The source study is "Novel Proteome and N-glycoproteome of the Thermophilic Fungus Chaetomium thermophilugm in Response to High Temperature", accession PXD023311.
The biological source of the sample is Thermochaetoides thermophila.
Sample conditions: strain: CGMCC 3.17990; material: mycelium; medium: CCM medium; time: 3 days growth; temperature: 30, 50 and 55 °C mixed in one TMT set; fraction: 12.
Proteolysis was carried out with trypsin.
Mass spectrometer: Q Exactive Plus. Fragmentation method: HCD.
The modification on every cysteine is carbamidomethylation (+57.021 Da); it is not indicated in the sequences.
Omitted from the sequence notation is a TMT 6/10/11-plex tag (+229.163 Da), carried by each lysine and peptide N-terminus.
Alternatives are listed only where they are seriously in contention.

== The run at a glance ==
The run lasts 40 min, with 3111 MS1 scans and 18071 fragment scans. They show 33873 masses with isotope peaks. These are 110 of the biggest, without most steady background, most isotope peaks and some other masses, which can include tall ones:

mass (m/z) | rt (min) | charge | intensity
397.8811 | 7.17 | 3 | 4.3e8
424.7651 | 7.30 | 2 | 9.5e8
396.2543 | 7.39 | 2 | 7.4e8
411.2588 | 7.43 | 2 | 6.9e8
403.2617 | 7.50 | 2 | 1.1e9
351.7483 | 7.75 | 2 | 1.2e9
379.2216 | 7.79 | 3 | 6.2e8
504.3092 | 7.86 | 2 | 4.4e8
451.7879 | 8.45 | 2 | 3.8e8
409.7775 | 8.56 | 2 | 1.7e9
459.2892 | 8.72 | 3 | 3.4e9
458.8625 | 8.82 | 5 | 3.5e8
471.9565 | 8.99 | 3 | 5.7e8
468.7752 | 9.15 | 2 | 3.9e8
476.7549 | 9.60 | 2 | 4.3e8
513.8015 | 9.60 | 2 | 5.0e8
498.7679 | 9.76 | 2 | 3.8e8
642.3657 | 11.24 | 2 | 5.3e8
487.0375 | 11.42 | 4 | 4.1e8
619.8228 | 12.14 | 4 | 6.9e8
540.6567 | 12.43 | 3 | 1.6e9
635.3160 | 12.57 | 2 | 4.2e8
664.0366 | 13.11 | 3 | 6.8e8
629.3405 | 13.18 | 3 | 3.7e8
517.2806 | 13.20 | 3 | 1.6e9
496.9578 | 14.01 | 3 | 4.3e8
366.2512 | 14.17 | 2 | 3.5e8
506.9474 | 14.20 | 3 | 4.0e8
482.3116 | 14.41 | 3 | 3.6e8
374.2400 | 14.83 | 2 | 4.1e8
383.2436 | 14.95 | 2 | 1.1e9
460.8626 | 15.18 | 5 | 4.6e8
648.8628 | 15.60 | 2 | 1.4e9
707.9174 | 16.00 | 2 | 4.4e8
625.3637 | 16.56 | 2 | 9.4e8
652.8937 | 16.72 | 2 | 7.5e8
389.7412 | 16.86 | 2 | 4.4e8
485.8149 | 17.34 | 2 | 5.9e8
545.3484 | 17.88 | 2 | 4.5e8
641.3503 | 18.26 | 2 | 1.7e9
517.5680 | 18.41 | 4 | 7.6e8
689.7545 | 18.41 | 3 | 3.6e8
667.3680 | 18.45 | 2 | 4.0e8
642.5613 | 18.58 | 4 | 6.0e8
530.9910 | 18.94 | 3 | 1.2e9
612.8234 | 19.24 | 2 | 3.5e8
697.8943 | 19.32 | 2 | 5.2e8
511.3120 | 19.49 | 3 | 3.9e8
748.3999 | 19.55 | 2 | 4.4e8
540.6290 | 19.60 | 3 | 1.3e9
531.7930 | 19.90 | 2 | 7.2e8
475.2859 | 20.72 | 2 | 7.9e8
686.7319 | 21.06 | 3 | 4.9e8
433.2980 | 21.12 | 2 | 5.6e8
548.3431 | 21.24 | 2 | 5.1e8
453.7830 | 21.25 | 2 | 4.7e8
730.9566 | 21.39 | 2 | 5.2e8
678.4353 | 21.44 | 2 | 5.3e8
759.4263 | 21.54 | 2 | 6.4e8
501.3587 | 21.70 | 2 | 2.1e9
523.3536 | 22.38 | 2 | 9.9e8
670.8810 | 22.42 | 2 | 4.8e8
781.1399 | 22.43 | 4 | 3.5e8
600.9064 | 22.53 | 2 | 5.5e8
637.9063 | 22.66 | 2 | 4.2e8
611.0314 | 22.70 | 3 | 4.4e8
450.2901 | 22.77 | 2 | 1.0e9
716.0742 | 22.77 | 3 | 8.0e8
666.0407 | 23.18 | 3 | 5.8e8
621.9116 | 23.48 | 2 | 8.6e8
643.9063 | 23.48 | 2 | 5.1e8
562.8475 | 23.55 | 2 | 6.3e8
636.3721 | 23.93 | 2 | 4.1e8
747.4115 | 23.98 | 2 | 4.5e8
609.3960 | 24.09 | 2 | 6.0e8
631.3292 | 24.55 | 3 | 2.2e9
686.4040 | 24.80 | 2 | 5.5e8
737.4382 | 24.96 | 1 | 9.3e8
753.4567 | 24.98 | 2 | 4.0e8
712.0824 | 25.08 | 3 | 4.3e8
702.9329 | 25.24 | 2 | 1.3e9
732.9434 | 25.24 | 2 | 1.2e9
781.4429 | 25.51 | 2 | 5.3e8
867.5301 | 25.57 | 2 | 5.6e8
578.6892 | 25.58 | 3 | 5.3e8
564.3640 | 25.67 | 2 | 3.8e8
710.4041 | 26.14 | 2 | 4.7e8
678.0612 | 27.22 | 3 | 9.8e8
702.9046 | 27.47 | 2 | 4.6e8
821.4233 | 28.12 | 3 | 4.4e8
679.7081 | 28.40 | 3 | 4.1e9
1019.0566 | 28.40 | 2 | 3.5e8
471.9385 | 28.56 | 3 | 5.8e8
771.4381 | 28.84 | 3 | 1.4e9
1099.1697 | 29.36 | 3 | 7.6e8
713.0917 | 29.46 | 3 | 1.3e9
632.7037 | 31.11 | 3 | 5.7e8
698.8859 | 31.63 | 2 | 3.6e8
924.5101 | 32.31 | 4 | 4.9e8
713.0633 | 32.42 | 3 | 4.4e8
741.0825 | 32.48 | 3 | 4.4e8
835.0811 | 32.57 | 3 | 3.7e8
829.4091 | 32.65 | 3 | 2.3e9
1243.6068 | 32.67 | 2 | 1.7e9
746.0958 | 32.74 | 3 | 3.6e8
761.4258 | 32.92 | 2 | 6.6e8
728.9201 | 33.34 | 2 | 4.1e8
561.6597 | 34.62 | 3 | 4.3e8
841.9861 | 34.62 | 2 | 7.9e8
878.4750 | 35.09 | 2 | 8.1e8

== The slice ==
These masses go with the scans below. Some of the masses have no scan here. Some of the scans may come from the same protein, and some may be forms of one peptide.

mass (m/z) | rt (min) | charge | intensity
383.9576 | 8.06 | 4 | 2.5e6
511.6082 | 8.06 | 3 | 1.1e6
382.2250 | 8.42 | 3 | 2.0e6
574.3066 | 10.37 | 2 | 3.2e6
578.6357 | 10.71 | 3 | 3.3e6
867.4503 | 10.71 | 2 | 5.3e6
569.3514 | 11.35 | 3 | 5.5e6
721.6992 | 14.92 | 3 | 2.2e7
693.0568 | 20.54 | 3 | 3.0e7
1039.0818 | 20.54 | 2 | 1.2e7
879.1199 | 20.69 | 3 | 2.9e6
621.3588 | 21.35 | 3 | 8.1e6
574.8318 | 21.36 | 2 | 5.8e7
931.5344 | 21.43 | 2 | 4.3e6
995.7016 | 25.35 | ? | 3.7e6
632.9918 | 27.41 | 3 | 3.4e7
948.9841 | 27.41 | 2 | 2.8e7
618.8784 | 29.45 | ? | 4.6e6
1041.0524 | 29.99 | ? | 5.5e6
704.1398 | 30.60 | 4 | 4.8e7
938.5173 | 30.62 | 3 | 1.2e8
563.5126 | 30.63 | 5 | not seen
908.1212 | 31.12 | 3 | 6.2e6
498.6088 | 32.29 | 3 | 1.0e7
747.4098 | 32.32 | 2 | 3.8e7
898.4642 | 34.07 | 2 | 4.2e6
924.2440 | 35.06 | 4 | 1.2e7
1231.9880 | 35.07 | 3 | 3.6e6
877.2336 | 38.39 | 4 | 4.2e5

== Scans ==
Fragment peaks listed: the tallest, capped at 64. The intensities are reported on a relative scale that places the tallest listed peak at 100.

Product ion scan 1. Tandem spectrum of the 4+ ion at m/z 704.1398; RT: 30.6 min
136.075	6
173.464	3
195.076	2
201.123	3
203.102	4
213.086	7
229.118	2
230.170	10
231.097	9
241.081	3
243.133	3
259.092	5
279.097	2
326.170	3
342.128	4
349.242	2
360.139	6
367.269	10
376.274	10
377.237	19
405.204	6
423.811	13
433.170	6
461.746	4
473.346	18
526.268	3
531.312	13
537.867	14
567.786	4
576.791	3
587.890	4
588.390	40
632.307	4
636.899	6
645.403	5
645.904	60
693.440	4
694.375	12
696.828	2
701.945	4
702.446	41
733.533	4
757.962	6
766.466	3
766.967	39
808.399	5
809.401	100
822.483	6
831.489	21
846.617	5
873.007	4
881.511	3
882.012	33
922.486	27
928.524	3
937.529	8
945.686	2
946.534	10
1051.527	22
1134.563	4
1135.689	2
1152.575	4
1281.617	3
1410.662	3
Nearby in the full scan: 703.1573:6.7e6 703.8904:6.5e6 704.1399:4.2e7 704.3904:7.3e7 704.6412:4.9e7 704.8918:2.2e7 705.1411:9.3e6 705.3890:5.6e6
Putative IDs:
- FPGYDIETEELDTEVLKK: 0.99
Protein: Large ribosomal subunit protein uL18 (HT_0063640, G0SEG2, Chaetomium thermophilum)
Peak labels:
* 809.401 = b_5
* 645.904 = y_7++
* 702.446 = y_8++
* 588.390 = y_6++
* 766.967 = y_9++
* 882.012 = y_11++
* 922.486 = b_6
* 1051.527 = b_7
* 831.489 = y_10++
* 377.237 = b_1
* 473.346 = y_4++
* 537.867 = y_5++
* 531.312 = b_3
* 423.811 = y_3++
* 694.375 = b_4
* 946.534 = y_12++
* 376.274 = y_1
* 230.170 = intact tag
* 367.269 = y_2++
* 231.097 = internal-ET
* 937.529 = y_12-H2O++
* 213.086 = internal-ET-H2O
* 360.139 = internal-ETE
* 757.962 = y_9-H2O++
* 433.170 = internal-PGYD
* 822.483 = y_10-H2O++
* 636.899 = y_7-H2O++
* 136.075 = immonium Y
* 846.617 = y_3
* 259.092 = internal-EE
* 693.440 = y_8-H2O++
* 873.007 = y_11-H2O++
* 203.102 = internal-ET-CO
* 733.533 = y_2
* 342.128 = internal-ETE-H2O
* 1134.563 = b_8-H2O
* 1152.575 = b_8
* 1410.662 = b_10
* 1281.617 = b_9
* 201.123 = internal-DI-CO
* 243.133 = internal-IE
* 241.081 = internal-EE-H2O
* 349.242 = a_1
* 945.686 = y_4
* 279.097 = internal-YD
* 229.118 = internal-DI

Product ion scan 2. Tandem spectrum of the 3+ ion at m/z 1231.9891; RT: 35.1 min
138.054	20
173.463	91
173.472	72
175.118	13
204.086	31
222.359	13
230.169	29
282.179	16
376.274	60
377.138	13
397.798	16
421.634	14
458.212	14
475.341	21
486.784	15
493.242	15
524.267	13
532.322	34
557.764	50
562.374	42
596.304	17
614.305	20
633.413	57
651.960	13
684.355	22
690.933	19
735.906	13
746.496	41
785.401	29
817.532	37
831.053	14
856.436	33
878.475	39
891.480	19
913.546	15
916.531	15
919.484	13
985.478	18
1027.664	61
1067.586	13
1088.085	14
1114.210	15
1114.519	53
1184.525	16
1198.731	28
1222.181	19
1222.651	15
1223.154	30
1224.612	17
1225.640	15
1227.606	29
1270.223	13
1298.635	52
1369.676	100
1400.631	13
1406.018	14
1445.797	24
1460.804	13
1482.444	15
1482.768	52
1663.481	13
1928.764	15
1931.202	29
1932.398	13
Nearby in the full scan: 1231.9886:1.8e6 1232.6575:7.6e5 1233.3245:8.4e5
Putative IDs:
- SFGYTAEELAAIPAEANLGLSCGNPLAIASVK picked at isotope +1: 0.95
Protein: Arsenite methyltransferase (CTHT_0041800, G0SAC6, Chaetomium thermophilum)
Peak labels:
* 1369.676 = b_11
* 1027.664 = y_8
* 376.274 = y_1
* 633.413 = y_4
* 1114.519 = b_8
* 1298.635 = b_10
* 1482.768 = b_12
* 562.374 = y_3
* 746.496 = y_5
* 817.532 = y_6
* 856.436 = b_6
* 785.401 = b_5
* 1227.606 = b_9
* 230.169 = intact tag
* 1198.731 = y_10
* 1445.797 = y_12
* 684.355 = b_4
* 475.341 = y_2
* 985.478 = b_7
* 596.304 = internal-PAEANL
* 282.179 = internal-AIP
* 1225.640 = p-H2O+++

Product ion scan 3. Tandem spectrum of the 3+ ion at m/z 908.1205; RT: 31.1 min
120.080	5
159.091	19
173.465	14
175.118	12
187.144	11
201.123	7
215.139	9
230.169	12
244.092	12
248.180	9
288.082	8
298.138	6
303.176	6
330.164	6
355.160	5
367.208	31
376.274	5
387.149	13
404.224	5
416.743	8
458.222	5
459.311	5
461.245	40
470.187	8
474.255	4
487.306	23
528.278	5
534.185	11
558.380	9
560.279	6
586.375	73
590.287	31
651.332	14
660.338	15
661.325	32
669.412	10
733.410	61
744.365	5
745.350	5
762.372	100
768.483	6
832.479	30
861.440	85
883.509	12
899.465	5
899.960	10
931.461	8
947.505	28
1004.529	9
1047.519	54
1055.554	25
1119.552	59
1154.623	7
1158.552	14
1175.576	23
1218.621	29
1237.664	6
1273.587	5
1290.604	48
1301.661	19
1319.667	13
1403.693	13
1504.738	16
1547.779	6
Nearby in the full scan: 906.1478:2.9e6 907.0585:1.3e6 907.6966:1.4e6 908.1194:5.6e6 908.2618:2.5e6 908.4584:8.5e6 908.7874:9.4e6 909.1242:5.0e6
Putative IDs:
- GSLVM[Oxidation]VDGDVTIDQWVTAEGTQR: 0.99
Protein: Single-stranded DNA-binding protein (CTHT_0025560, G0S604, Chaetomium thermophilum)
Peak labels:
* 762.372 = y_7
* 861.440 = y_8
* 586.375 = b_4
* 733.410 = b_5
* 1119.552 = b_9
* 1047.519 = y_9
* 1290.604 = y_11
* 461.245 = y_4
* 661.325 = y_6
* 590.287 = y_5
* 832.479 = b_6
* 1218.621 = b_10
* 947.505 = b_7
* 1055.554 = b_9-CH4SO
* 1175.576 = y_10
* 487.306 = b_3
* 1301.661 = b_11-H2O
* 159.091 = immonium W
* 1504.738 = y_13
* 1158.552 = y_10-NH3
* 1403.693 = y_12
* 387.149 = internal-VDGD
* 1319.667 = b_11
* 883.509 = b_7-CH4SO
* 175.118 = y_1
* 244.092 = internal-DQ
* 230.169 = intact tag
* 187.144 = internal-TI-CO
* 669.412 = b_5-CH4SO
* 215.139 = internal-TI
* 558.380 = a_4
* 1004.529 = b_8
* 288.082 = internal-DGD
* 201.123 = internal-SL
* 1154.623 = b_10-CH4SO
* 330.164 = internal-TID
* 1547.779 = b_13
* 768.483 = b_6-CH4SO
* 303.176 = y_2
* 744.365 = y_7-H2O
* 458.222 = internal-TIDQ
* 459.311 = a_3
* 404.224 = y_3
* 1273.587 = y_11-NH3
* 745.350 = y_7-NH3

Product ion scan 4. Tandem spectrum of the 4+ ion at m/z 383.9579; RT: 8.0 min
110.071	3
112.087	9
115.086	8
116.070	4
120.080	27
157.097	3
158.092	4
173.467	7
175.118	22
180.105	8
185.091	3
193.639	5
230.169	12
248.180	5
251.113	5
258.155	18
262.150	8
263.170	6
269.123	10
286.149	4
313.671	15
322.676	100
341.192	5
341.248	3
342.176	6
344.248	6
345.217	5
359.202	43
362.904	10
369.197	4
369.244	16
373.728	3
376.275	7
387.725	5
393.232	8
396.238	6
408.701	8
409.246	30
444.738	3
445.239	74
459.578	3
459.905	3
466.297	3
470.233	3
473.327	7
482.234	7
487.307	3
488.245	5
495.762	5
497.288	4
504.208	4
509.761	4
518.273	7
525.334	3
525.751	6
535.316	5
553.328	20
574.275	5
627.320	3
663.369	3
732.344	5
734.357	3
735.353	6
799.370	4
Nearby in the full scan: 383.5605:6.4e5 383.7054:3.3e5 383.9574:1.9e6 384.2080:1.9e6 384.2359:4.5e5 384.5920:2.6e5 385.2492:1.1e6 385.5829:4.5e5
Putative IDs:
- RPSFGDERPSR: 0.99
Protein: non-specific serine/threonine protein kinase (CTHT_0051200, G0SDB6, Chaetomium thermophilum)
Peak labels:
* 322.676 = y_5++
* 445.239 = b_6++
* 359.202 = y_3
* 120.080 = immonium F
* 175.118 = y_1
* 553.328 = b_3-NH3
* 258.155 = y_4++
* 313.671 = y_5-H2O++
* 230.169 = intact tag
* 112.087 = immonium R-NH3
* 408.701 = y_7++
* 180.105 = y_3++
* 262.150 = y_2
* 482.234 = y_8++
* 525.751 = y_9++
* 342.176 = y_3-NH3
* 574.275 = y_10++
* 193.639 = b_1++
* 341.192 = y_3-H2O
* 387.725 = b_5++
* 509.761 = b_7++
* 158.092 = y_1-NH3
* 799.370 = y_7-NH3
* 497.288 = y_4-H2O
* 504.208 = internal-PSFGD
* 286.149 = internal-ER
* 470.233 = internal-ERPS
* 157.097 = internal-PS-CO
* 466.297 = b_2-NH3
* 185.091 = internal-PS
* 627.320 = y_5-NH3

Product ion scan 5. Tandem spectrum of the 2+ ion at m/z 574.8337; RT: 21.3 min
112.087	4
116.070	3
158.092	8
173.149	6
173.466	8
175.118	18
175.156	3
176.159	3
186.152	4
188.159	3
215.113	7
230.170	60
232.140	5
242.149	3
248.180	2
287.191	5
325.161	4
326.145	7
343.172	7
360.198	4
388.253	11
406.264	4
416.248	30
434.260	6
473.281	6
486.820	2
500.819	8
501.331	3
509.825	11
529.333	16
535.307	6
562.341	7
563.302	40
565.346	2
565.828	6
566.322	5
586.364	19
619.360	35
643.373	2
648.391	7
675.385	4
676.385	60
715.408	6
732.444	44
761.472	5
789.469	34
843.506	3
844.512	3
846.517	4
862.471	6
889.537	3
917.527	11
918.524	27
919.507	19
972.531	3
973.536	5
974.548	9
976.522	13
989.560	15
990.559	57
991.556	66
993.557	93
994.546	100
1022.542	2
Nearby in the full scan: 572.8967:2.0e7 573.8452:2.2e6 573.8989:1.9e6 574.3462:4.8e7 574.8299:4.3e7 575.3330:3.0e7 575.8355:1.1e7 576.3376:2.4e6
Putative IDs:
- GFEIIQGR: 0.99
Protein: Dehydrogenase-like protein (CTHT_0028640, G0S7S4, Chaetomium thermophilum)
Peak labels:
* 676.385 = b_4
* 230.170 = intact tag
* 563.302 = b_3
* 789.469 = b_5
* 416.248 = b_2-H2O
* 586.364 = y_5
* 175.118 = y_1
* 917.527 = b_6
* 974.548 = b_7
* 158.092 = y_1-NH3
* 215.113 = y_2-NH3
* 648.391 = a_4
* 343.172 = y_3-NH3
* 862.471 = y_7
* 715.408 = y_6
* 434.260 = b_2
* 565.828 = p-H2O++
* 535.307 = a_3
* 473.281 = y_4
* 566.322 = p-NH3++
* 232.140 = y_2
* 287.191 = b_1
* 761.472 = a_5
* 112.087 = immonium R-NH3
* 360.198 = y_3
* 406.264 = a_2
* 889.537 = a_6

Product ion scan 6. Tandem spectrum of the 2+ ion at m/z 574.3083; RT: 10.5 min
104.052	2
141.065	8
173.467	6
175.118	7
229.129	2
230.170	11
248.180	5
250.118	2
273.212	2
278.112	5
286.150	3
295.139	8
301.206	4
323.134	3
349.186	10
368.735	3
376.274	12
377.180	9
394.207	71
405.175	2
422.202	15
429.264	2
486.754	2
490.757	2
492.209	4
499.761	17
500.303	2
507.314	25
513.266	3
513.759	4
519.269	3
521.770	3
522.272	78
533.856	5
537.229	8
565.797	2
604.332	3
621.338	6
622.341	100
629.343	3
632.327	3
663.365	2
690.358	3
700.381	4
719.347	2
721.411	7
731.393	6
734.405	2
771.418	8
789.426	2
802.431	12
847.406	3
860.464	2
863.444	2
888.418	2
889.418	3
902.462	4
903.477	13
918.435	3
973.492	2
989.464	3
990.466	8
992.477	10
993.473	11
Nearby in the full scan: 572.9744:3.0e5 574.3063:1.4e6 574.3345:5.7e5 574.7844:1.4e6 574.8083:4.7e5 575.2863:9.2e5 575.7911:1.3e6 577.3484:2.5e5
Putative IDs:
- AQAEAAMAR: 0.90
Protein: Uncharacterized protein (CTHT_0053710, G0SBI6, Chaetomium thermophilum)
Peak labels:
* 230.170 = intact tag
* 771.418 = b_6
* 175.118 = y_1
* 902.462 = b_7
* 700.381 = b_5
* 301.206 = b_1
* 847.406 = y_8
* 519.269 = y_5
* 629.343 = b_4
* 500.303 = b_3
* 719.347 = y_7
* 273.212 = a_1
* 429.264 = b_2
* 973.492 = b_8
* 104.052 = immonium M
* 565.797 = p-NH3++
* 229.129 = y_2-NH3

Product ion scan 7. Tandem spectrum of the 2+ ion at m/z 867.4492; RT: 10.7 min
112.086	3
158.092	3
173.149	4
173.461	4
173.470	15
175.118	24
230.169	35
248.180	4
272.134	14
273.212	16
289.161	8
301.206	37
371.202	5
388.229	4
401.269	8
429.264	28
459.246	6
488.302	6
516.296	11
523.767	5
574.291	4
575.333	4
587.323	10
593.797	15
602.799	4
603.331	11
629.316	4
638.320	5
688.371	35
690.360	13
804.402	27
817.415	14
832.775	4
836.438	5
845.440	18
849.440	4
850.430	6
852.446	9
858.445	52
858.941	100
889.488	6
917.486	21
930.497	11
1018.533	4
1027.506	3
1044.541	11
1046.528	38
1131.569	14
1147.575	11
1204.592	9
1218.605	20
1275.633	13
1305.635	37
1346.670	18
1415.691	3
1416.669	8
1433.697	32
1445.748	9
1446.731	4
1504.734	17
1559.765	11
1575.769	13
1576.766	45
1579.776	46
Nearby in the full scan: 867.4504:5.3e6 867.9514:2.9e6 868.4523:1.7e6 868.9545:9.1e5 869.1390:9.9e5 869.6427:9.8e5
Putative IDs:
- AQSSSNLETGAAVNR: 0.99
Protein: Putative chitin synthase regulatory factor (CTHT_0059700, G0SEU1, Chaetomium thermophilum)
Peak labels:
* 858.941 = p-NH3++
* 858.445 = p-H2O++
* 1046.528 = b_8
* 301.206 = b_1
* 1305.635 = y_13
* 688.371 = y_7
* 230.169 = intact tag
* 1433.697 = y_14
* 429.264 = b_2
* 804.402 = b_6
* 175.118 = y_1
* 917.486 = b_7
* 1218.605 = y_12
* 1346.670 = b_12
* 273.212 = a_1
* 1131.569 = y_11
* 272.134 = y_2-NH3
* 817.415 = y_8
* 1275.633 = b_11
* 690.360 = b_5
* 516.296 = b_3
* 930.497 = y_9
* 1147.575 = b_9
* 603.331 = b_4
* 1044.541 = y_10
* 587.323 = y_6
* 1204.592 = b_10
* 1445.748 = b_13
* 289.161 = y_2
* 1416.669 = y_14-NH3
* 401.269 = a_2
* 889.488 = a_7
* 488.302 = a_3
* 371.202 = y_3-NH3
* 575.333 = a_4
* 388.229 = y_3
* 1018.533 = a_8
* 112.086 = immonium R-NH3
* 1027.506 = y_10-NH3
* 1415.691 = y_14-H2O
* 158.092 = y_1-NH3

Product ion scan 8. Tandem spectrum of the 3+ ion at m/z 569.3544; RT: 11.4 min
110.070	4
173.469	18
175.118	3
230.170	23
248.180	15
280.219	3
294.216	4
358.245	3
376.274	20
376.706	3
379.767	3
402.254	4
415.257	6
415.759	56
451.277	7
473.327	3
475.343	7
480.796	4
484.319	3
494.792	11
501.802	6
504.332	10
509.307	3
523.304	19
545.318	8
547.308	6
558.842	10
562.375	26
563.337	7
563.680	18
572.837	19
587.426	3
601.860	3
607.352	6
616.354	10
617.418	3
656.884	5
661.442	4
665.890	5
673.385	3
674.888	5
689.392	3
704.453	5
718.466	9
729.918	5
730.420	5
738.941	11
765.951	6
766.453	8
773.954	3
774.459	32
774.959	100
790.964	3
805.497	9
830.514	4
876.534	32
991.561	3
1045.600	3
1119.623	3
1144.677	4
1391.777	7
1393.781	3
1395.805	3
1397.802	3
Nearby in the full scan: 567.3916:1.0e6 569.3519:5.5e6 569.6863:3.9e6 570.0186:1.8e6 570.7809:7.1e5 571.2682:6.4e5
Putative IDs:
- KQDASGVSVK: 0.90
Protein: Putative transcription initiation factor (CTHT_0041450, G0SA94, Chaetomium thermophilum)
Peak labels:
* 415.759 = b_3++
* 876.534 = y_7
* 562.375 = y_3
* 230.170 = intact tag
* 376.274 = y_1
* 523.304 = b_6++
* 572.837 = b_7++
* 563.680 = p-NH3+++
* 494.792 = b_5++
* 616.354 = b_8++
* 718.466 = y_5
* 805.497 = y_6
* 475.343 = y_2
* 451.277 = b_4++
* 607.352 = b_8-H2O++
* 665.890 = b_9++
* 656.884 = b_9-H2O++
* 1144.677 = b_7
* 661.442 = y_4
* 294.216 = b_1++
* 830.514 = b_3
* 991.561 = y_8
* 1119.623 = y_9
* 1045.600 = b_6
* 587.426 = b_1
* 358.245 = b_2++

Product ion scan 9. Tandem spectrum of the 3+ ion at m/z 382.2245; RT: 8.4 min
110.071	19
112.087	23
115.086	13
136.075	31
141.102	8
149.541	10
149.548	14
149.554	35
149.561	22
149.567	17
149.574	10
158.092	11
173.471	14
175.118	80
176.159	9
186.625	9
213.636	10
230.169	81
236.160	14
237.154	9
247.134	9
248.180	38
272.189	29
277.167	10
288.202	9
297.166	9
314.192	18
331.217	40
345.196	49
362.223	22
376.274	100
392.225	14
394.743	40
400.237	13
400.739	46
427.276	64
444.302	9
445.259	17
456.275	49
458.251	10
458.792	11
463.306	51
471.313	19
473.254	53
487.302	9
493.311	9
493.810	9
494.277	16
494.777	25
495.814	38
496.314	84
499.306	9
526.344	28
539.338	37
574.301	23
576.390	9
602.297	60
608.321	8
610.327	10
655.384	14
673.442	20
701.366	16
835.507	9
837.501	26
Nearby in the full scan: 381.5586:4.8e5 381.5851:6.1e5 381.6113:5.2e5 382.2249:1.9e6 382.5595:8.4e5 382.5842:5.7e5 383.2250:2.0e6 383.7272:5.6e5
Putative IDs:
- DQEVLRR: 0.95
Protein: Large ribosomal subunit protein mL50 (CTHT_0044990, G0S991, Chaetomium thermophilum)
Peak labels:
* 230.169 = intact tag
* 175.118 = y_1
* 427.276 = y_3-NH3
* 602.297 = b_3
* 473.254 = b_2
* 345.196 = b_1
* 400.739 = y_6++
* 331.217 = y_2
* 272.189 = y_4++
* 526.344 = y_4-NH3
* 574.301 = a_3
* 112.087 = immonium R-NH3
* 314.192 = y_2-NH3
* 445.259 = a_2
* 701.366 = b_4
* 392.225 = y_6-NH3++
* 655.384 = y_5-NH3
* 158.092 = y_1-NH3
* 444.302 = y_3

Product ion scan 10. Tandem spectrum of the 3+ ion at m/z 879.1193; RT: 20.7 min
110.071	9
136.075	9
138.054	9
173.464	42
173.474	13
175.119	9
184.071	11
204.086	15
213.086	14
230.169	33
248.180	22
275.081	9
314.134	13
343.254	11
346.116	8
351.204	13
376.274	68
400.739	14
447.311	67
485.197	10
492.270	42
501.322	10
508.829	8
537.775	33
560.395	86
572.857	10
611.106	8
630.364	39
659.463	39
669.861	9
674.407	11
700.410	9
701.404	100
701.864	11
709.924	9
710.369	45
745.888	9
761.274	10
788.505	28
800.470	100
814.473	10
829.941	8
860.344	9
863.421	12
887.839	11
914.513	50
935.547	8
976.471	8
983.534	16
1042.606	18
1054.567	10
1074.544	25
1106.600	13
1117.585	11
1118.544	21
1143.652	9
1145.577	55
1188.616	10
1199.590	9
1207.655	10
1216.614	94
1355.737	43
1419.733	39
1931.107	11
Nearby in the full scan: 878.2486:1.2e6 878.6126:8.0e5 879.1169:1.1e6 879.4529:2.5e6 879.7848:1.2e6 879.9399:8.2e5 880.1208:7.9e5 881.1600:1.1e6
Putative IDs:
- IASEAVNCAAPDTGNM[Oxidation]EVLAK: 0.99
Protein: Dehydrogenase-like protein (CTHT_0028640, G0S7S4, Chaetomium thermophilum)
Peak labels:
* 701.404 = b_5
* 800.470 = b_6
* 1216.614 = b_10
* 560.395 = y_3
* 376.274 = y_1
* 447.311 = y_2
* 1145.577 = b_9
* 914.513 = b_7
* 710.369 = y_11++
* 1355.737 = y_11-CH4SO
* 1419.733 = y_11
* 630.364 = b_4
* 659.463 = y_4
* 230.169 = intact tag
* 788.505 = y_5
* 1074.544 = b_8
* 1042.606 = y_8-CH4SO
* 213.086 = internal-PD
* 1106.600 = y_8
* 314.134 = internal-PDT
* 343.254 = b_1
* 1117.585 = a_9
* 1207.655 = y_9
* 485.197 = internal-PDTGN
* 501.322 = b_3
* 1188.616 = a_10
* 1199.590 = b_10-NH3
* 275.081 = internal-NC
* 1143.652 = y_9-CH4SO
* 745.888 = y_12++
* 935.547 = y_6
* 346.116 = internal-NCA

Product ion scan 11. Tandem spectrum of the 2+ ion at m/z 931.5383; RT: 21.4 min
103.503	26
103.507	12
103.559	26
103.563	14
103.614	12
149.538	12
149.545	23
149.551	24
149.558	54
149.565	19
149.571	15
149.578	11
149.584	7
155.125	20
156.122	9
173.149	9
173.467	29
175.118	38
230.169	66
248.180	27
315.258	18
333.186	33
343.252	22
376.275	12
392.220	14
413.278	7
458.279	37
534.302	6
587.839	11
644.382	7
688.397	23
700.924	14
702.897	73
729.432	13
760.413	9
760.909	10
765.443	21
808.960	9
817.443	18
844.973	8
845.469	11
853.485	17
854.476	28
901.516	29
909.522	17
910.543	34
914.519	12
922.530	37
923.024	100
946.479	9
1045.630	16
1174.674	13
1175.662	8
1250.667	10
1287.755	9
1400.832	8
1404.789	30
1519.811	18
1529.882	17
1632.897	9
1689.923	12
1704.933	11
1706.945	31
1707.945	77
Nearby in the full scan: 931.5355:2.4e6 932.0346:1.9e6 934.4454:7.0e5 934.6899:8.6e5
Putative IDs:
- IDTKEEILESAR: 0.90
Protein: Mannan endo-1,6-alpha-mannosidase (CTHT_0020800, G0S3F2, Chaetomium thermophilum)
Peak labels:
* 923.024 = p-NH3++
* 702.897 = y_10++
* 230.169 = intact tag
* 175.118 = y_1
* 458.279 = b_2
* 922.530 = p-H2O++
* 333.186 = y_3
* 1404.789 = y_10
* 688.397 = y_6
* 343.252 = b_1
* 765.443 = b_9++
* 1519.811 = y_11
* 817.443 = y_7
* 315.258 = a_1
* 1529.882 = b_9
* 1045.630 = b_5
* 700.924 = b_8++
* 1174.674 = b_6
* 729.432 = internal-KEEI
* 587.839 = b_6++
* 760.909 = y_11++ isotope
* 760.413 = y_11++
* 808.960 = b_10++
* 1287.755 = b_7
* 946.479 = y_8
* 1400.832 = b_8
* 644.382 = b_7++

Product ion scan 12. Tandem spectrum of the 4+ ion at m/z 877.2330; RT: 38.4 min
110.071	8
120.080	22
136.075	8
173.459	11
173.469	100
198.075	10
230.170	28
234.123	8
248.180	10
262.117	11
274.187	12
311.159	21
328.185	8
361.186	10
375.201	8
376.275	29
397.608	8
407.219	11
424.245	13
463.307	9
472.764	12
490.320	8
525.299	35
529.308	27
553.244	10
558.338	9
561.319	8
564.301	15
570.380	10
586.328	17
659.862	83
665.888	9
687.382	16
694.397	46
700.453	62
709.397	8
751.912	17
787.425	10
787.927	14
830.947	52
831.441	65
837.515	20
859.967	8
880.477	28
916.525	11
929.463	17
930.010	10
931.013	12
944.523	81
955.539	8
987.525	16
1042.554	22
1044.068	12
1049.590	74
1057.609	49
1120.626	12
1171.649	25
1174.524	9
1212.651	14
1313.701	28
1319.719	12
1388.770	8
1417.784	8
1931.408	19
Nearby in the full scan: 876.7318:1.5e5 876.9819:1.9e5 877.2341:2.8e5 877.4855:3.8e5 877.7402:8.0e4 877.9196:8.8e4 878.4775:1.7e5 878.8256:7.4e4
Putative IDs:
- SALGESGLINFVLDVVSADGPLAPDHPLNK picked at isotope +2: 0.99
Protein: Large ribosomal subunit protein mL50 (CTHT_0044990, G0S991, Chaetomium thermophilum)
Peak labels:
* 944.523 = b_8
* 1049.590 = y_7
* 831.441 = b_7
* 700.453 = y_4
* 830.947 = y_14++
* 1057.609 = b_9
* 694.397 = y_11++
* 525.299 = y_7++
* 376.275 = y_1
* 880.477 = y_15++
* 230.170 = intact tag
* 1171.649 = b_10
* 120.080 = immonium F
* 837.515 = y_5
* 751.912 = y_12++
* 687.382 = b_5
* 987.525 = y_17++
* 787.927 = y_13++ isotope
* 1120.626 = y_8
* 1044.068 = y_18++
* 916.525 = a_8
* 262.117 = internal-NF
* 361.186 = internal-NFV
* 787.425 = y_13++
* 930.010 = y_16++
* 665.888 = y_10++
* 558.338 = b_4
* 110.071 = immonium H
* 490.320 = y_2
* 1417.784 = b_12
* 328.185 = internal-VLD
* 375.201 = internal-INF
* 234.123 = internal-NF-CO

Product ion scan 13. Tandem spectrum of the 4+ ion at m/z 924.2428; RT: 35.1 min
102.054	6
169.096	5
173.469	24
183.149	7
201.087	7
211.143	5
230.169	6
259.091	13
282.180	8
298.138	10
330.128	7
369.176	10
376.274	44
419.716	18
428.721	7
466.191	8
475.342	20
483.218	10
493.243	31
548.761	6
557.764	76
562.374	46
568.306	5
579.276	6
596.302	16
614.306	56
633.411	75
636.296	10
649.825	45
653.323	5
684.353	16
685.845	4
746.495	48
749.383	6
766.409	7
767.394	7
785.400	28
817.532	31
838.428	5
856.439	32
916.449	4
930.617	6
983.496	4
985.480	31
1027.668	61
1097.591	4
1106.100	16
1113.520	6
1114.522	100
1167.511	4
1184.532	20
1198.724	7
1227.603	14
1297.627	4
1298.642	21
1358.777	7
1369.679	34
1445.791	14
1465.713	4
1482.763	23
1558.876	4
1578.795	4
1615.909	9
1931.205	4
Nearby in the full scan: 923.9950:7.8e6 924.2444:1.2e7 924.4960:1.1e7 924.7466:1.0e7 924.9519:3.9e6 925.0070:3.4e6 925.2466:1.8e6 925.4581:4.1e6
Putative IDs:
- SFGYTAEELAAIPAEANLGLSCGNPLAIASVK picked at isotope +1: 0.95
Protein: Arsenite methyltransferase (CTHT_0041800, G0SAC6, Chaetomium thermophilum)
Peak labels:
* 1114.522 = b_8
* 633.411 = y_4
* 1027.668 = y_8
* 746.495 = y_5
* 562.374 = y_3
* 376.274 = y_1
* 1369.679 = b_11
* 856.439 = b_6
* 817.532 = y_6
* 985.480 = b_7
* 785.400 = b_5
* 1482.763 = b_12
* 1298.642 = b_10
* 475.342 = y_2
* 596.302 = internal-PAEANL
* 1106.100 = y_20++
* 684.353 = b_4
* 1445.791 = y_12
* 1227.603 = b_9
* 259.091 = internal-EE
* 369.176 = internal-PAEA
* 298.138 = internal-PAE
* 483.218 = internal-PAEAN
* 1615.909 = y_14
* 282.180 = internal-AIP
* 201.087 = internal-AE
* 330.128 = internal-AEE
* 183.149 = internal-IP-CO
* 1198.724 = y_10
* 767.394 = b_5-H2O
* 102.054 = immonium E
* 230.169 = intact tag
* 930.617 = y_7
* 169.096 = internal-PA
* 838.428 = b_6-H2O
* 211.143 = internal-IP
* 1097.591 = y_20-NH3++
* 1558.876 = y_13

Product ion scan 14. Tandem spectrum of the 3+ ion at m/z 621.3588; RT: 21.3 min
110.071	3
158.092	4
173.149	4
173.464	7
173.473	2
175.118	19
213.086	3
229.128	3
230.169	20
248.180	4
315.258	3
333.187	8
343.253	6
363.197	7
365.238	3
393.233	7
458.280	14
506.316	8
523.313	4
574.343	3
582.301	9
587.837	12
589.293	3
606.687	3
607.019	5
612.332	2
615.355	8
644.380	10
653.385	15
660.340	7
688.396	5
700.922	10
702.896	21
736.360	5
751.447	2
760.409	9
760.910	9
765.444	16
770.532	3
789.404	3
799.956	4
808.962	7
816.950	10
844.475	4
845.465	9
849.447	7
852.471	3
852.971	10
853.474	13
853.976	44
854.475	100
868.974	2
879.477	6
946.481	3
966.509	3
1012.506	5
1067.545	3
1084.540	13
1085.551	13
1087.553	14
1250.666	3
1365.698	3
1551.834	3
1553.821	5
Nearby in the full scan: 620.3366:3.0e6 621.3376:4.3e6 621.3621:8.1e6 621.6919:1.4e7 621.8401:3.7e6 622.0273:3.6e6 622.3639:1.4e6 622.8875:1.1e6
The same neutral mass as scan 11, at another charge and at about the same time. The peaks in common include scan 11's b_9++, b_10++, y_1, y_3, y_6, y_8, y_10++ and y_11++.
Putative IDs:
- IDTKEEILESAR: 0.99
Protein: Mannan endo-1,6-alpha-mannosidase (CTHT_0020800, G0S3F2, Chaetomium thermophilum)
Peak labels:
* 702.896 = y_10++
* 230.169 = intact tag
* 175.118 = y_1
* 765.444 = b_9++
* 458.280 = b_2
* 587.837 = b_6++
* 700.922 = b_8++
* 644.380 = b_7++
* 760.910 = y_11++ isotope
* 760.409 = y_11++
* 615.355 = p-H2O+++
* 333.187 = y_3
* 808.962 = b_10++
* 343.253 = b_1
* 688.396 = y_6
* 158.092 = y_1-NH3
* 799.956 = b_10-H2O++
* 844.475 = b_11++
* 523.313 = b_5++
* 315.258 = a_1
* 229.128 = y_2-NH3
* 946.481 = y_8
Probably mixed in: YIFPESTR (2+, m/z 621.34): y_3 363.197, b_2 506.316, y_5 589.293, b_3 653.385, y_6 736.360, y_7 849.447, b_5 879.477, b_6 966.509

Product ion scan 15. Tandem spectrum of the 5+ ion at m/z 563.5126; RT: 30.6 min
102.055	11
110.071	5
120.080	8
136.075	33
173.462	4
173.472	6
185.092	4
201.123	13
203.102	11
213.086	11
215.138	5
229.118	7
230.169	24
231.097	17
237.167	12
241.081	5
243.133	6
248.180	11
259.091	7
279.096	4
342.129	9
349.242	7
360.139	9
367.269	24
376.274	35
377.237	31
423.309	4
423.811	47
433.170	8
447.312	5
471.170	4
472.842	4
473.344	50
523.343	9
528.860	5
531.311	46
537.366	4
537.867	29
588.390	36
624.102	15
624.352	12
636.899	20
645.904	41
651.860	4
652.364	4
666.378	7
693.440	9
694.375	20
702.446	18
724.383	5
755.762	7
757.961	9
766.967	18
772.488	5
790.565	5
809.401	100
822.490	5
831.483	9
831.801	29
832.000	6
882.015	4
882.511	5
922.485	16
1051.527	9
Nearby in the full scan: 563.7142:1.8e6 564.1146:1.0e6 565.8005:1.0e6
The same neutral mass as scan 1, in a different charge state and at about the same time. The peaks in common include scan 1's y_4++, y_5++, y_6++, y_7++, y_8++, y_9++, y_10++ and y_11++.
Putative IDs:
- FPGYDIETEELDTEVLKK: 0.99
Protein: Large ribosomal subunit protein uL18 (HT_0063640, G0SEG2, Chaetomium thermophilum)
Peak labels:
* 809.401 = b_5
* 473.344 = y_4++
* 423.811 = y_3++
* 531.311 = b_3
* 645.904 = y_7++
* 588.390 = y_6++
* 376.274 = y_1
* 136.075 = immonium Y
* 377.237 = b_1
* 537.867 = y_5++
* 230.169 = intact tag
* 367.269 = y_2++
* 694.375 = b_4
* 636.899 = y_7-H2O++
* 766.967 = y_9++
* 702.446 = y_8++
* 231.097 = internal-ET
* 922.485 = b_6
* 201.123 = internal-DI-CO
* 213.086 = internal-ET-H2O
* 203.102 = internal-ET-CO
* 102.055 = immonium E
* 360.139 = internal-ETE
* 693.440 = y_8-H2O++
* 1051.527 = b_7
* 757.961 = y_9-H2O++
* 831.483 = y_10++
* 342.129 = internal-ETE-H2O
* 120.080 = immonium F
* 433.170 = internal-PGYD
* 259.091 = internal-EE
* 349.242 = a_1
* 666.378 = a_4
* 229.118 = internal-DI
* 243.133 = internal-IE
* 882.511 = y_11++ isotope
* 528.860 = y_5-H2O++
* 215.138 = internal-IE-CO
* 241.081 = internal-EE-H2O
* 822.490 = y_10-H2O++
* 882.015 = y_11++
* 279.096 = internal-YD

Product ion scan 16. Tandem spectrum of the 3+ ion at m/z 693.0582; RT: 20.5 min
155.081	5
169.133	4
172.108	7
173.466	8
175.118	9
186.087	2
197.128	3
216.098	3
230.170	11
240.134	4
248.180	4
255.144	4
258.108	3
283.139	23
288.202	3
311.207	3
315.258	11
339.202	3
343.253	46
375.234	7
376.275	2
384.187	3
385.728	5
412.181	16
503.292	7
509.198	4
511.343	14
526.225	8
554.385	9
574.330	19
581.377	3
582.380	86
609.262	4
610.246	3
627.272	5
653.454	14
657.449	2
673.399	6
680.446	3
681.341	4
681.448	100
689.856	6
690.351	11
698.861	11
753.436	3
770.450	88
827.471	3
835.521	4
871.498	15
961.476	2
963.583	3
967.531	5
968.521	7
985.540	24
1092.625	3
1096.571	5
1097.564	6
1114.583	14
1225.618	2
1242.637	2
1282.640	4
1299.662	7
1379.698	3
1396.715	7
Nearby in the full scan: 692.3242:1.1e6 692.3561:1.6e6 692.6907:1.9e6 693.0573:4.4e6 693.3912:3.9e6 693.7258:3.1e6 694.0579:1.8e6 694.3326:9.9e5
Putative IDs:
- IPAAVPGQENTPVAQSIR: 0.99
Protein: FAR1 domain-containing protein (CTHT_0071410, G0SFM8, Chaetomium thermophilum)
Peak labels:
* 681.448 = b_5
* 770.450 = y_7
* 582.380 = b_4
* 343.253 = b_1
* 985.540 = y_9
* 283.139 = internal-PGQ
* 574.330 = y_5
* 412.181 = internal-PGQE
* 871.498 = y_8
* 653.454 = a_5
* 1114.583 = y_10
* 511.343 = b_3
* 315.258 = a_1
* 690.351 = y_13-NH3++
* 698.861 = y_13++
* 230.170 = intact tag
* 554.385 = a_4
* 175.118 = y_1
* 526.225 = internal-PGQEN
* 375.234 = y_3
* 968.521 = y_9-NH3
* 1299.662 = y_12
* 1396.715 = y_13
* 503.292 = y_4
* 1097.564 = y_10-NH3
* 689.856 = y_13-H2O++
* 673.399 = y_6
* 385.728 = y_7++
* 155.081 = internal-PG
* 1096.571 = y_10-H2O
* 967.531 = y_9-H2O
* 627.272 = internal-PGQENT
* 1282.640 = y_12-NH3
* 169.133 = internal-VP-CO
* 240.134 = internal-PAA
* 835.521 = b_7
* 963.583 = b_8
* 1092.625 = b_9
* 216.098 = internal-NT
* 197.128 = internal-VP
* 339.202 = internal-PAAV
* 288.202 = y_2
* 258.108 = internal-QE
* 1379.698 = y_13-NH3
* 186.087 = internal-GQ
* 1242.637 = y_11
* 1225.618 = y_11-NH3

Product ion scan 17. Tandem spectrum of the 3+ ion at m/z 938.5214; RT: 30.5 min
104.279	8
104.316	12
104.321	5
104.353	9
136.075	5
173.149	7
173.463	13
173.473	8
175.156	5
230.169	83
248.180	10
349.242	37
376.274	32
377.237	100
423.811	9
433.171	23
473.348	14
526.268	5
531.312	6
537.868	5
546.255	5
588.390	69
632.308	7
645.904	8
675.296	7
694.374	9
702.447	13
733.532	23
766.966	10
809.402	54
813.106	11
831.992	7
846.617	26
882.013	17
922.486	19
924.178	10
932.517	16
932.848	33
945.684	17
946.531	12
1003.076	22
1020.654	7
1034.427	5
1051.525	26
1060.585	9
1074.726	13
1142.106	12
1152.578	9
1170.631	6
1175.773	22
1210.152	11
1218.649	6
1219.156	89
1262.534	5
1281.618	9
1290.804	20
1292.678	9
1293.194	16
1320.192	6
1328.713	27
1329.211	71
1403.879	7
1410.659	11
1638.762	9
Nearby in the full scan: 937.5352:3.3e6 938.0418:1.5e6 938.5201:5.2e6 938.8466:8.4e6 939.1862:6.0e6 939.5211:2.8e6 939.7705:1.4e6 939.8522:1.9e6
Same neutral mass as scan 1, at another charge and at about the same time. The peaks in common include scan 1's y_4++, y_5++, y_6++, y_7++, y_8++, y_9++, y_11++ and y_12++.
Putative IDs:
- FPGYDIETEELDTEVLKK: 0.99
Protein: Large ribosomal subunit protein uL18 (HT_0063640, G0SEG2, Chaetomium thermophilum)
Peak labels:
* 377.237 = b_1
* 1219.156 = y_17++
* 230.169 = intact tag
* 588.390 = y_6++
* 809.402 = b_5
* 349.242 = a_1
* 932.848 = p-NH3+++
* 376.274 = y_1
* 1051.525 = b_7
* 846.617 = y_3
* 433.171 = internal-PGYD
* 733.532 = y_2
* 1003.076 = y_13++
* 1175.773 = y_6
* 1290.804 = y_7
* 922.486 = b_6
* 945.684 = y_4
* 882.013 = y_11++
* 932.517 = p-H2O+++
* 473.348 = y_4++
* 702.447 = y_8++
* 1074.726 = y_5
* 946.531 = y_12++
* 1410.659 = b_10
* 813.106 = y_17+++
* 1210.152 = y_17-H2O++
* 766.966 = y_9++
* 1638.762 = b_12
* 1152.578 = b_8
* 1060.585 = y_14++
* 694.374 = b_4
* 1281.618 = b_9
* 423.811 = y_3++
* 645.904 = y_7++
* 1403.879 = y_8
* 675.296 = internal-PGYDIE
* 1170.631 = y_16++
* 531.312 = b_3
* 546.255 = internal-PGYDI
* 537.868 = y_5++
* 136.075 = immonium Y

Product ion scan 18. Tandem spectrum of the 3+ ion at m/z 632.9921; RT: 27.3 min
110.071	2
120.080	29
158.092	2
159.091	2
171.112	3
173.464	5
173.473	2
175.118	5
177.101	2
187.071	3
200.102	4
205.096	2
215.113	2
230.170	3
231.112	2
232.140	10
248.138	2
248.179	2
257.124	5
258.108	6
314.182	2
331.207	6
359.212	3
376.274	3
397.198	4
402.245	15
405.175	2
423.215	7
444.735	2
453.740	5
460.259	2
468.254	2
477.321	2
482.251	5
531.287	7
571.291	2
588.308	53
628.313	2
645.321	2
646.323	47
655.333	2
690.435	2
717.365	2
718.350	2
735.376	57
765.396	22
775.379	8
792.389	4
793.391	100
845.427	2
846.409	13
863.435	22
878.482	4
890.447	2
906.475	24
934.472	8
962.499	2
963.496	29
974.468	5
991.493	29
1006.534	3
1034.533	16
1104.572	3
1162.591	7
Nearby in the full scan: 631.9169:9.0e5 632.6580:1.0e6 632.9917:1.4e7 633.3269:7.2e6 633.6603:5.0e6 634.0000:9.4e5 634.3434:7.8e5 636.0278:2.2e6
Putative IDs:
- ETEGFLGAQFGEAVGR: 0.99
Protein: ABM domain-containing protein (CTHT_0059840, G0SEV5, Chaetomium thermophilum)
Peak labels:
* 793.391 = b_5
* 735.376 = y_7
* 588.308 = y_6
* 646.323 = b_4
* 120.080 = immonium F
* 963.496 = b_7
* 991.493 = y_10
* 906.475 = b_6
* 863.435 = y_8
* 765.396 = a_5
* 1034.533 = b_8
* 402.245 = y_4
* 846.409 = y_8-NH3
* 232.140 = y_2
* 934.472 = y_9
* 775.379 = b_5-H2O
* 1162.591 = b_9
* 423.215 = y_8-H2O++
* 531.287 = y_5
* 331.207 = y_3
* 258.108 = internal-GEA
* 175.118 = y_1
* 974.468 = y_10-NH3
* 257.124 = internal-GAQ
* 200.102 = internal-AQ
* 878.482 = a_6
* 359.212 = b_1
* 230.170 = intact tag
* 1006.534 = a_8
* 171.112 = internal-LG
* 187.071 = internal-EG
* 1104.572 = y_11
* 405.175 = internal-FGEA
* 845.427 = y_8-H2O
* 205.096 = internal-GF
* 215.113 = y_2-NH3
* 628.313 = b_4-H2O
* 460.259 = b_2
* 717.365 = y_7-H2O
* 177.101 = internal-GF-CO
* 314.182 = y_3-NH3
* 158.092 = y_1-NH3
* 718.350 = y_7-NH3
* 571.291 = b_3-H2O

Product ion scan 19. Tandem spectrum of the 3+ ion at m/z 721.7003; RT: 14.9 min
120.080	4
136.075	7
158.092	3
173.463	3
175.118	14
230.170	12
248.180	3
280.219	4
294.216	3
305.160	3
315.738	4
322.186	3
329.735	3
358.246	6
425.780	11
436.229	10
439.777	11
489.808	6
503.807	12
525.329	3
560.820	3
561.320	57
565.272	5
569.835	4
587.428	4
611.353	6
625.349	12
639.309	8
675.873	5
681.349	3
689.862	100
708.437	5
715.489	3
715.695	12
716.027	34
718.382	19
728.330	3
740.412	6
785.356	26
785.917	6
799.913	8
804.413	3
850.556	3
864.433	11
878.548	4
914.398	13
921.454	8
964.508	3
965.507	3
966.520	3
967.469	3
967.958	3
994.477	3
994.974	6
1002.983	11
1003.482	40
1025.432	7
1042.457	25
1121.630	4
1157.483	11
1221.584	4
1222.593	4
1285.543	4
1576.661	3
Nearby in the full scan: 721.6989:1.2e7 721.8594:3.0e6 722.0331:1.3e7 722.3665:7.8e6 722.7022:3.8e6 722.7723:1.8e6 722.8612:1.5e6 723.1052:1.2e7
Putative IDs:
- KAGYQDQEGYENFR: 0.99
Protein: Protein transport protein SEC23 (CTHT_0066370, G0SGH7, Chaetomium thermophilum)
Peak labels:
* 561.320 = b_6++
* 716.027 = p-NH3+++
* 785.356 = y_6
* 1042.457 = y_8
* 718.382 = b_9++
* 175.118 = y_1
* 914.398 = y_7
* 625.349 = b_7++
* 503.807 = b_5++
* 715.695 = p-H2O+++
* 230.170 = intact tag
* 864.433 = b_11++
* 1157.483 = y_9
* 439.777 = b_4++
* 436.229 = y_3
* 799.913 = b_10++
* 921.454 = b_12++
* 1025.432 = y_8-NH3
* 136.075 = immonium Y
* 358.246 = b_3++
* 565.272 = y_4
* 120.080 = immonium F
* 878.548 = b_4
* 1285.543 = y_10
* 1121.630 = b_6
* 587.428 = b_1
* 294.216 = b_1++
* 1576.661 = y_13
* 728.330 = y_5
* 305.160 = y_2-NH3
* 715.489 = b_3
* 158.092 = y_1-NH3
* 329.735 = b_2++
* 850.556 = a_4
* 322.186 = y_2

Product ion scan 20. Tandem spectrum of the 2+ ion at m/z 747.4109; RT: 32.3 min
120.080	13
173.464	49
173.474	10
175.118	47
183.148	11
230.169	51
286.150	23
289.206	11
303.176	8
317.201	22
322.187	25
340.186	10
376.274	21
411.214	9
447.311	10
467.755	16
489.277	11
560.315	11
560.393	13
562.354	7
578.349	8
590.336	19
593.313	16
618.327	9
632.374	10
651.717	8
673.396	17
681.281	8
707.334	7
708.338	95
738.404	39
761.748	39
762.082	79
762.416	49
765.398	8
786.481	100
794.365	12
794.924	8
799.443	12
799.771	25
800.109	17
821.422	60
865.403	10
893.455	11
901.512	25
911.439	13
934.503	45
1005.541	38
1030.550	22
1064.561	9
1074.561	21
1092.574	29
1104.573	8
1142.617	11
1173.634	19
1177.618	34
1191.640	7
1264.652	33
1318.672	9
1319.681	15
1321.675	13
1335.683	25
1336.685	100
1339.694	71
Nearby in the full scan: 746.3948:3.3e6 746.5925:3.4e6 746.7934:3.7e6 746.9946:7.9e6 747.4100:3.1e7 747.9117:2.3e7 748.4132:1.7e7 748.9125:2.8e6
Putative IDs:
- SFEDLLASVQR: 0.99
Protein: FAR1 domain-containing protein (CTHT_0071410, G0SFM8, Chaetomium thermophilum)
Peak labels:
* 786.481 = y_7
* 708.338 = b_4
* 821.422 = b_5
* 230.169 = intact tag
* 175.118 = y_1
* 934.503 = b_6
* 738.404 = p-H2O++
* 1005.541 = b_7
* 1177.618 = y_10
* 1092.574 = b_8
* 901.512 = y_8
* 286.150 = y_2-NH3
* 317.201 = b_1
* 1030.550 = y_9
* 1074.561 = b_8-H2O
* 1173.634 = b_9-H2O
* 673.396 = y_6
* 593.313 = b_3
* 120.080 = immonium F
* 289.206 = a_1
* 489.277 = y_4
* 560.315 = y_5
* 303.176 = y_2
* 1191.640 = b_9

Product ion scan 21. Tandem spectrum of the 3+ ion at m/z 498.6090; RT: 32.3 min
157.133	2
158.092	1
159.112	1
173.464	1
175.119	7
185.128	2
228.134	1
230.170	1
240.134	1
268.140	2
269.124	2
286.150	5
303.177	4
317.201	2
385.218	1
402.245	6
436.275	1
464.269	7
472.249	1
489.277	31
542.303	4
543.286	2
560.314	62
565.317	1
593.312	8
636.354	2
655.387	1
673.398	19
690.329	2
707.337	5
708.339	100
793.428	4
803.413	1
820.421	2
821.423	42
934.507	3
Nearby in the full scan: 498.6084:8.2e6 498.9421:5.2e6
Same neutral mass as scan 20, at another charge and at about the same time. Recurring here: scan 20's b_4, b_5, b_6, y_1, y_2, y_4, y_5 and y_6.
Putative IDs:
- SFEDLLASVQR: 0.99
Protein: FAR1 domain-containing protein (CTHT_0071410, G0SFM8, Chaetomium thermophilum)
Peak labels:
* 708.339 = b_4
* 560.314 = y_5
* 821.423 = b_5
* 489.277 = y_4
* 673.398 = y_6
* 593.312 = b_3
* 175.119 = y_1
* 464.269 = b_2
* 402.245 = y_3
* 286.150 = y_2-NH3
* 303.177 = y_2
* 542.303 = y_5-H2O
* 793.428 = a_5
* 934.507 = b_6
* 317.201 = b_1
* 157.133 = internal-LA-CO
* 543.286 = y_5-NH3
* 690.329 = b_4-H2O
* 185.128 = internal-LA
* 385.218 = y_3-NH3
* 655.387 = y_6-H2O
* 803.413 = b_5-H2O
* 230.170 = intact tag
* 565.317 = a_3
* 228.134 = internal-VQ
* 472.249 = y_4-NH3
* 436.275 = a_2
* 158.092 = y_1-NH3

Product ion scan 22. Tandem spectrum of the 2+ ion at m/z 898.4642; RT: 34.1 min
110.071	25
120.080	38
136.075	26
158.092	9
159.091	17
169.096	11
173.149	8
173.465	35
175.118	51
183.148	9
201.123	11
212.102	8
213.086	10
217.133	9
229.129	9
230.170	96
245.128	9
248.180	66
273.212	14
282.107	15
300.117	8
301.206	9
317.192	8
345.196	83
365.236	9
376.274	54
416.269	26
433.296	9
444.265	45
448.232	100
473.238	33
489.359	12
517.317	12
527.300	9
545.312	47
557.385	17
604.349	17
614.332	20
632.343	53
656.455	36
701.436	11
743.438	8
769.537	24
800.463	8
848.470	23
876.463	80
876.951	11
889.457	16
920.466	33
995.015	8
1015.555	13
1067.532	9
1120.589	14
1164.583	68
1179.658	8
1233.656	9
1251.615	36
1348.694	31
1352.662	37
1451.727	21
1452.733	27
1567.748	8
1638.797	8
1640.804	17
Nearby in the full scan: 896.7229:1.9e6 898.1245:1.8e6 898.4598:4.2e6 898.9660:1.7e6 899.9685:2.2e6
Putative IDs:
- DVTSPFPFLDMAAR: 0.99
Protein: non-specific serine/threonine protein kinase (CTHT_0051200, G0SDB6, Chaetomium thermophilum)
Peak labels:
* 448.232 = y_4
* 230.170 = intact tag
* 345.196 = b_1
* 876.463 = b_6
* 1164.583 = y_10
* 632.343 = b_4
* 175.118 = y_1
* 545.312 = b_3
* 444.265 = b_2
* 120.080 = immonium F
* 1352.662 = y_12
* 1251.615 = y_11
* 920.466 = y_8
* 473.238 = internal-PFLD
* 1348.694 = b_10
* 1452.733 = y_13 isotope
* 416.269 = a_2
* 848.470 = a_6
* 1451.727 = y_13
* 614.332 = b_4-H2O
* 604.349 = a_4
* 889.457 = p-H2O++
* 1120.589 = b_8
* 517.317 = a_3
* 201.123 = internal-VT
* 245.128 = internal-PF
* 217.133 = internal-PF-CO
* 158.092 = y_1-NH3
* 1233.656 = b_9
* 1067.532 = y_9
* 229.129 = y_2-NH3
* 527.300 = b_3-H2O
* 317.192 = y_3

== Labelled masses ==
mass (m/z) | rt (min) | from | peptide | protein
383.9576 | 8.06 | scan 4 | RPSFGDERPSR | non-specific serine/threonine protein kinase (G0SDB6)
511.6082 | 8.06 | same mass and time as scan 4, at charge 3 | RPSFGDERPSR | non-specific serine/threonine protein kinase (G0SDB6)
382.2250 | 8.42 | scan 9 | DQEVLRR | Large ribosomal subunit protein mL50 (G0S991)
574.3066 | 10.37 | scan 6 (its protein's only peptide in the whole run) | AQAEAAMAR | Uncharacterized protein (G0SBI6) (rests on one peptide)
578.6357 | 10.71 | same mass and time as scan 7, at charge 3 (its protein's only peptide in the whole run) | AQSSSNLETGAAVNR | Putative chitin synthase regulatory factor (G0SEU1) (rests on one peptide)
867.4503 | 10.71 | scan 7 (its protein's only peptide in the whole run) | AQSSSNLETGAAVNR | Putative chitin synthase regulatory factor (G0SEU1) (rests on one peptide)
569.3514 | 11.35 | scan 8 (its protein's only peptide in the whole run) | KQDASGVSVK | Putative transcription initiation factor (G0SA94) (rests on one peptide)
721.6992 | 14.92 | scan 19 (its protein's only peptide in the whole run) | KAGYQDQEGYENFR | Protein transport protein SEC23 (G0SGH7) (rests on one peptide)
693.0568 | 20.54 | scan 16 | IPAAVPGQENTPVAQSIR | FAR1 domain-containing protein (G0SFM8)
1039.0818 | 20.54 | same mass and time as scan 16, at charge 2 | IPAAVPGQENTPVAQSIR | FAR1 domain-containing protein (G0SFM8)
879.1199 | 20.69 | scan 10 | IASEAVNCAAPDTGNM[Oxidation]EVLAK | Dehydrogenase-like protein (G0S7S4)
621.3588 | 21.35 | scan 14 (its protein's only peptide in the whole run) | IDTKEEILESAR | Mannan endo-1,6-alpha-mannosidase (G0S3F2) (rests on one peptide)
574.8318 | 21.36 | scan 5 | GFEIIQGR | Dehydrogenase-like protein (G0S7S4)
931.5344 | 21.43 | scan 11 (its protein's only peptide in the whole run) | IDTKEEILESAR | Mannan endo-1,6-alpha-mannosidase (G0S3F2) (rests on one peptide)
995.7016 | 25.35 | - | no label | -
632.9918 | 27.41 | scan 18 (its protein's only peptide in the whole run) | ETEGFLGAQFGEAVGR | ABM domain-containing protein (G0SEV5) (rests on one peptide)
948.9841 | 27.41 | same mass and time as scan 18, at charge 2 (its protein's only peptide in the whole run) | ETEGFLGAQFGEAVGR | ABM domain-containing protein (G0SEV5) (rests on one peptide)
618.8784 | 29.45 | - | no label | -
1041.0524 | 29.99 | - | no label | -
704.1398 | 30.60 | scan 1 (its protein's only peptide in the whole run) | FPGYDIETEELDTEVLKK | HT_0063640 (rests on one peptide)
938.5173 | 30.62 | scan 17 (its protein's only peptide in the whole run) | FPGYDIETEELDTEVLKK | HT_0063640 (rests on one peptide)
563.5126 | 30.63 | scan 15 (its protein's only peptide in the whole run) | FPGYDIETEELDTEVLKK | HT_0063640 (rests on one peptide)
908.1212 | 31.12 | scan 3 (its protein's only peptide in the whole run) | GSLVM[Oxidation]VDGDVTIDQWVTAEGTQR | Single-stranded DNA-binding protein (G0S604) (rests on one peptide)
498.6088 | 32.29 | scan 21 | SFEDLLASVQR | FAR1 domain-containing protein (G0SFM8)
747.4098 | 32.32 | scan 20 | SFEDLLASVQR | FAR1 domain-containing protein (G0SFM8)
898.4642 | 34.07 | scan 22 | DVTSPFPFLDMAAR | non-specific serine/threonine protein kinase (G0SDB6)
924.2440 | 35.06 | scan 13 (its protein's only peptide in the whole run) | SFGYTAEELAAIPAEANLGLSCGNPLAIASVK picked at isotope +1 | Arsenite methyltransferase (G0SAC6) (rests on one peptide)
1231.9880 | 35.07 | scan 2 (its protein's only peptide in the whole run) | SFGYTAEELAAIPAEANLGLSCGNPLAIASVK picked at isotope +1 | Arsenite methyltransferase (G0SAC6) (rests on one peptide)
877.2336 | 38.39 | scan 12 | SALGESGLINFVLDVVSADGPLAPDHPLNK picked at isotope +2 | Large ribosomal subunit protein mL50 (G0S991)

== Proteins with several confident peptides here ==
- Scans 4 and 22: 2 peptides of non-specific serine/threonine protein kinase (CTHT_0051200, G0SDB6, Chaetomium thermophilum). These scans cover residues 328-338 and 1102-1115 of its 1124 residues.
- Scans 5 and 10: 2 peptides of Dehydrogenase-like protein (CTHT_0028640, G0S7S4, Chaetomium thermophilum). These scans cover residues 102-122 and 260-267 of its 454 residues.
- Scans 9 and 12: 2 peptides of Large ribosomal subunit protein mL50 (CTHT_0044990, G0S991, Chaetomium thermophilum). These scans cover residues 202-208 and 472-501 of its 1139 residues.
- Scans 16, 20 and 21: 2 peptides of FAR1 domain-containing protein (CTHT_0071410, G0SFM8, Chaetomium thermophilum). These scans cover residues 272-282 and 365-382 of its 513 residues.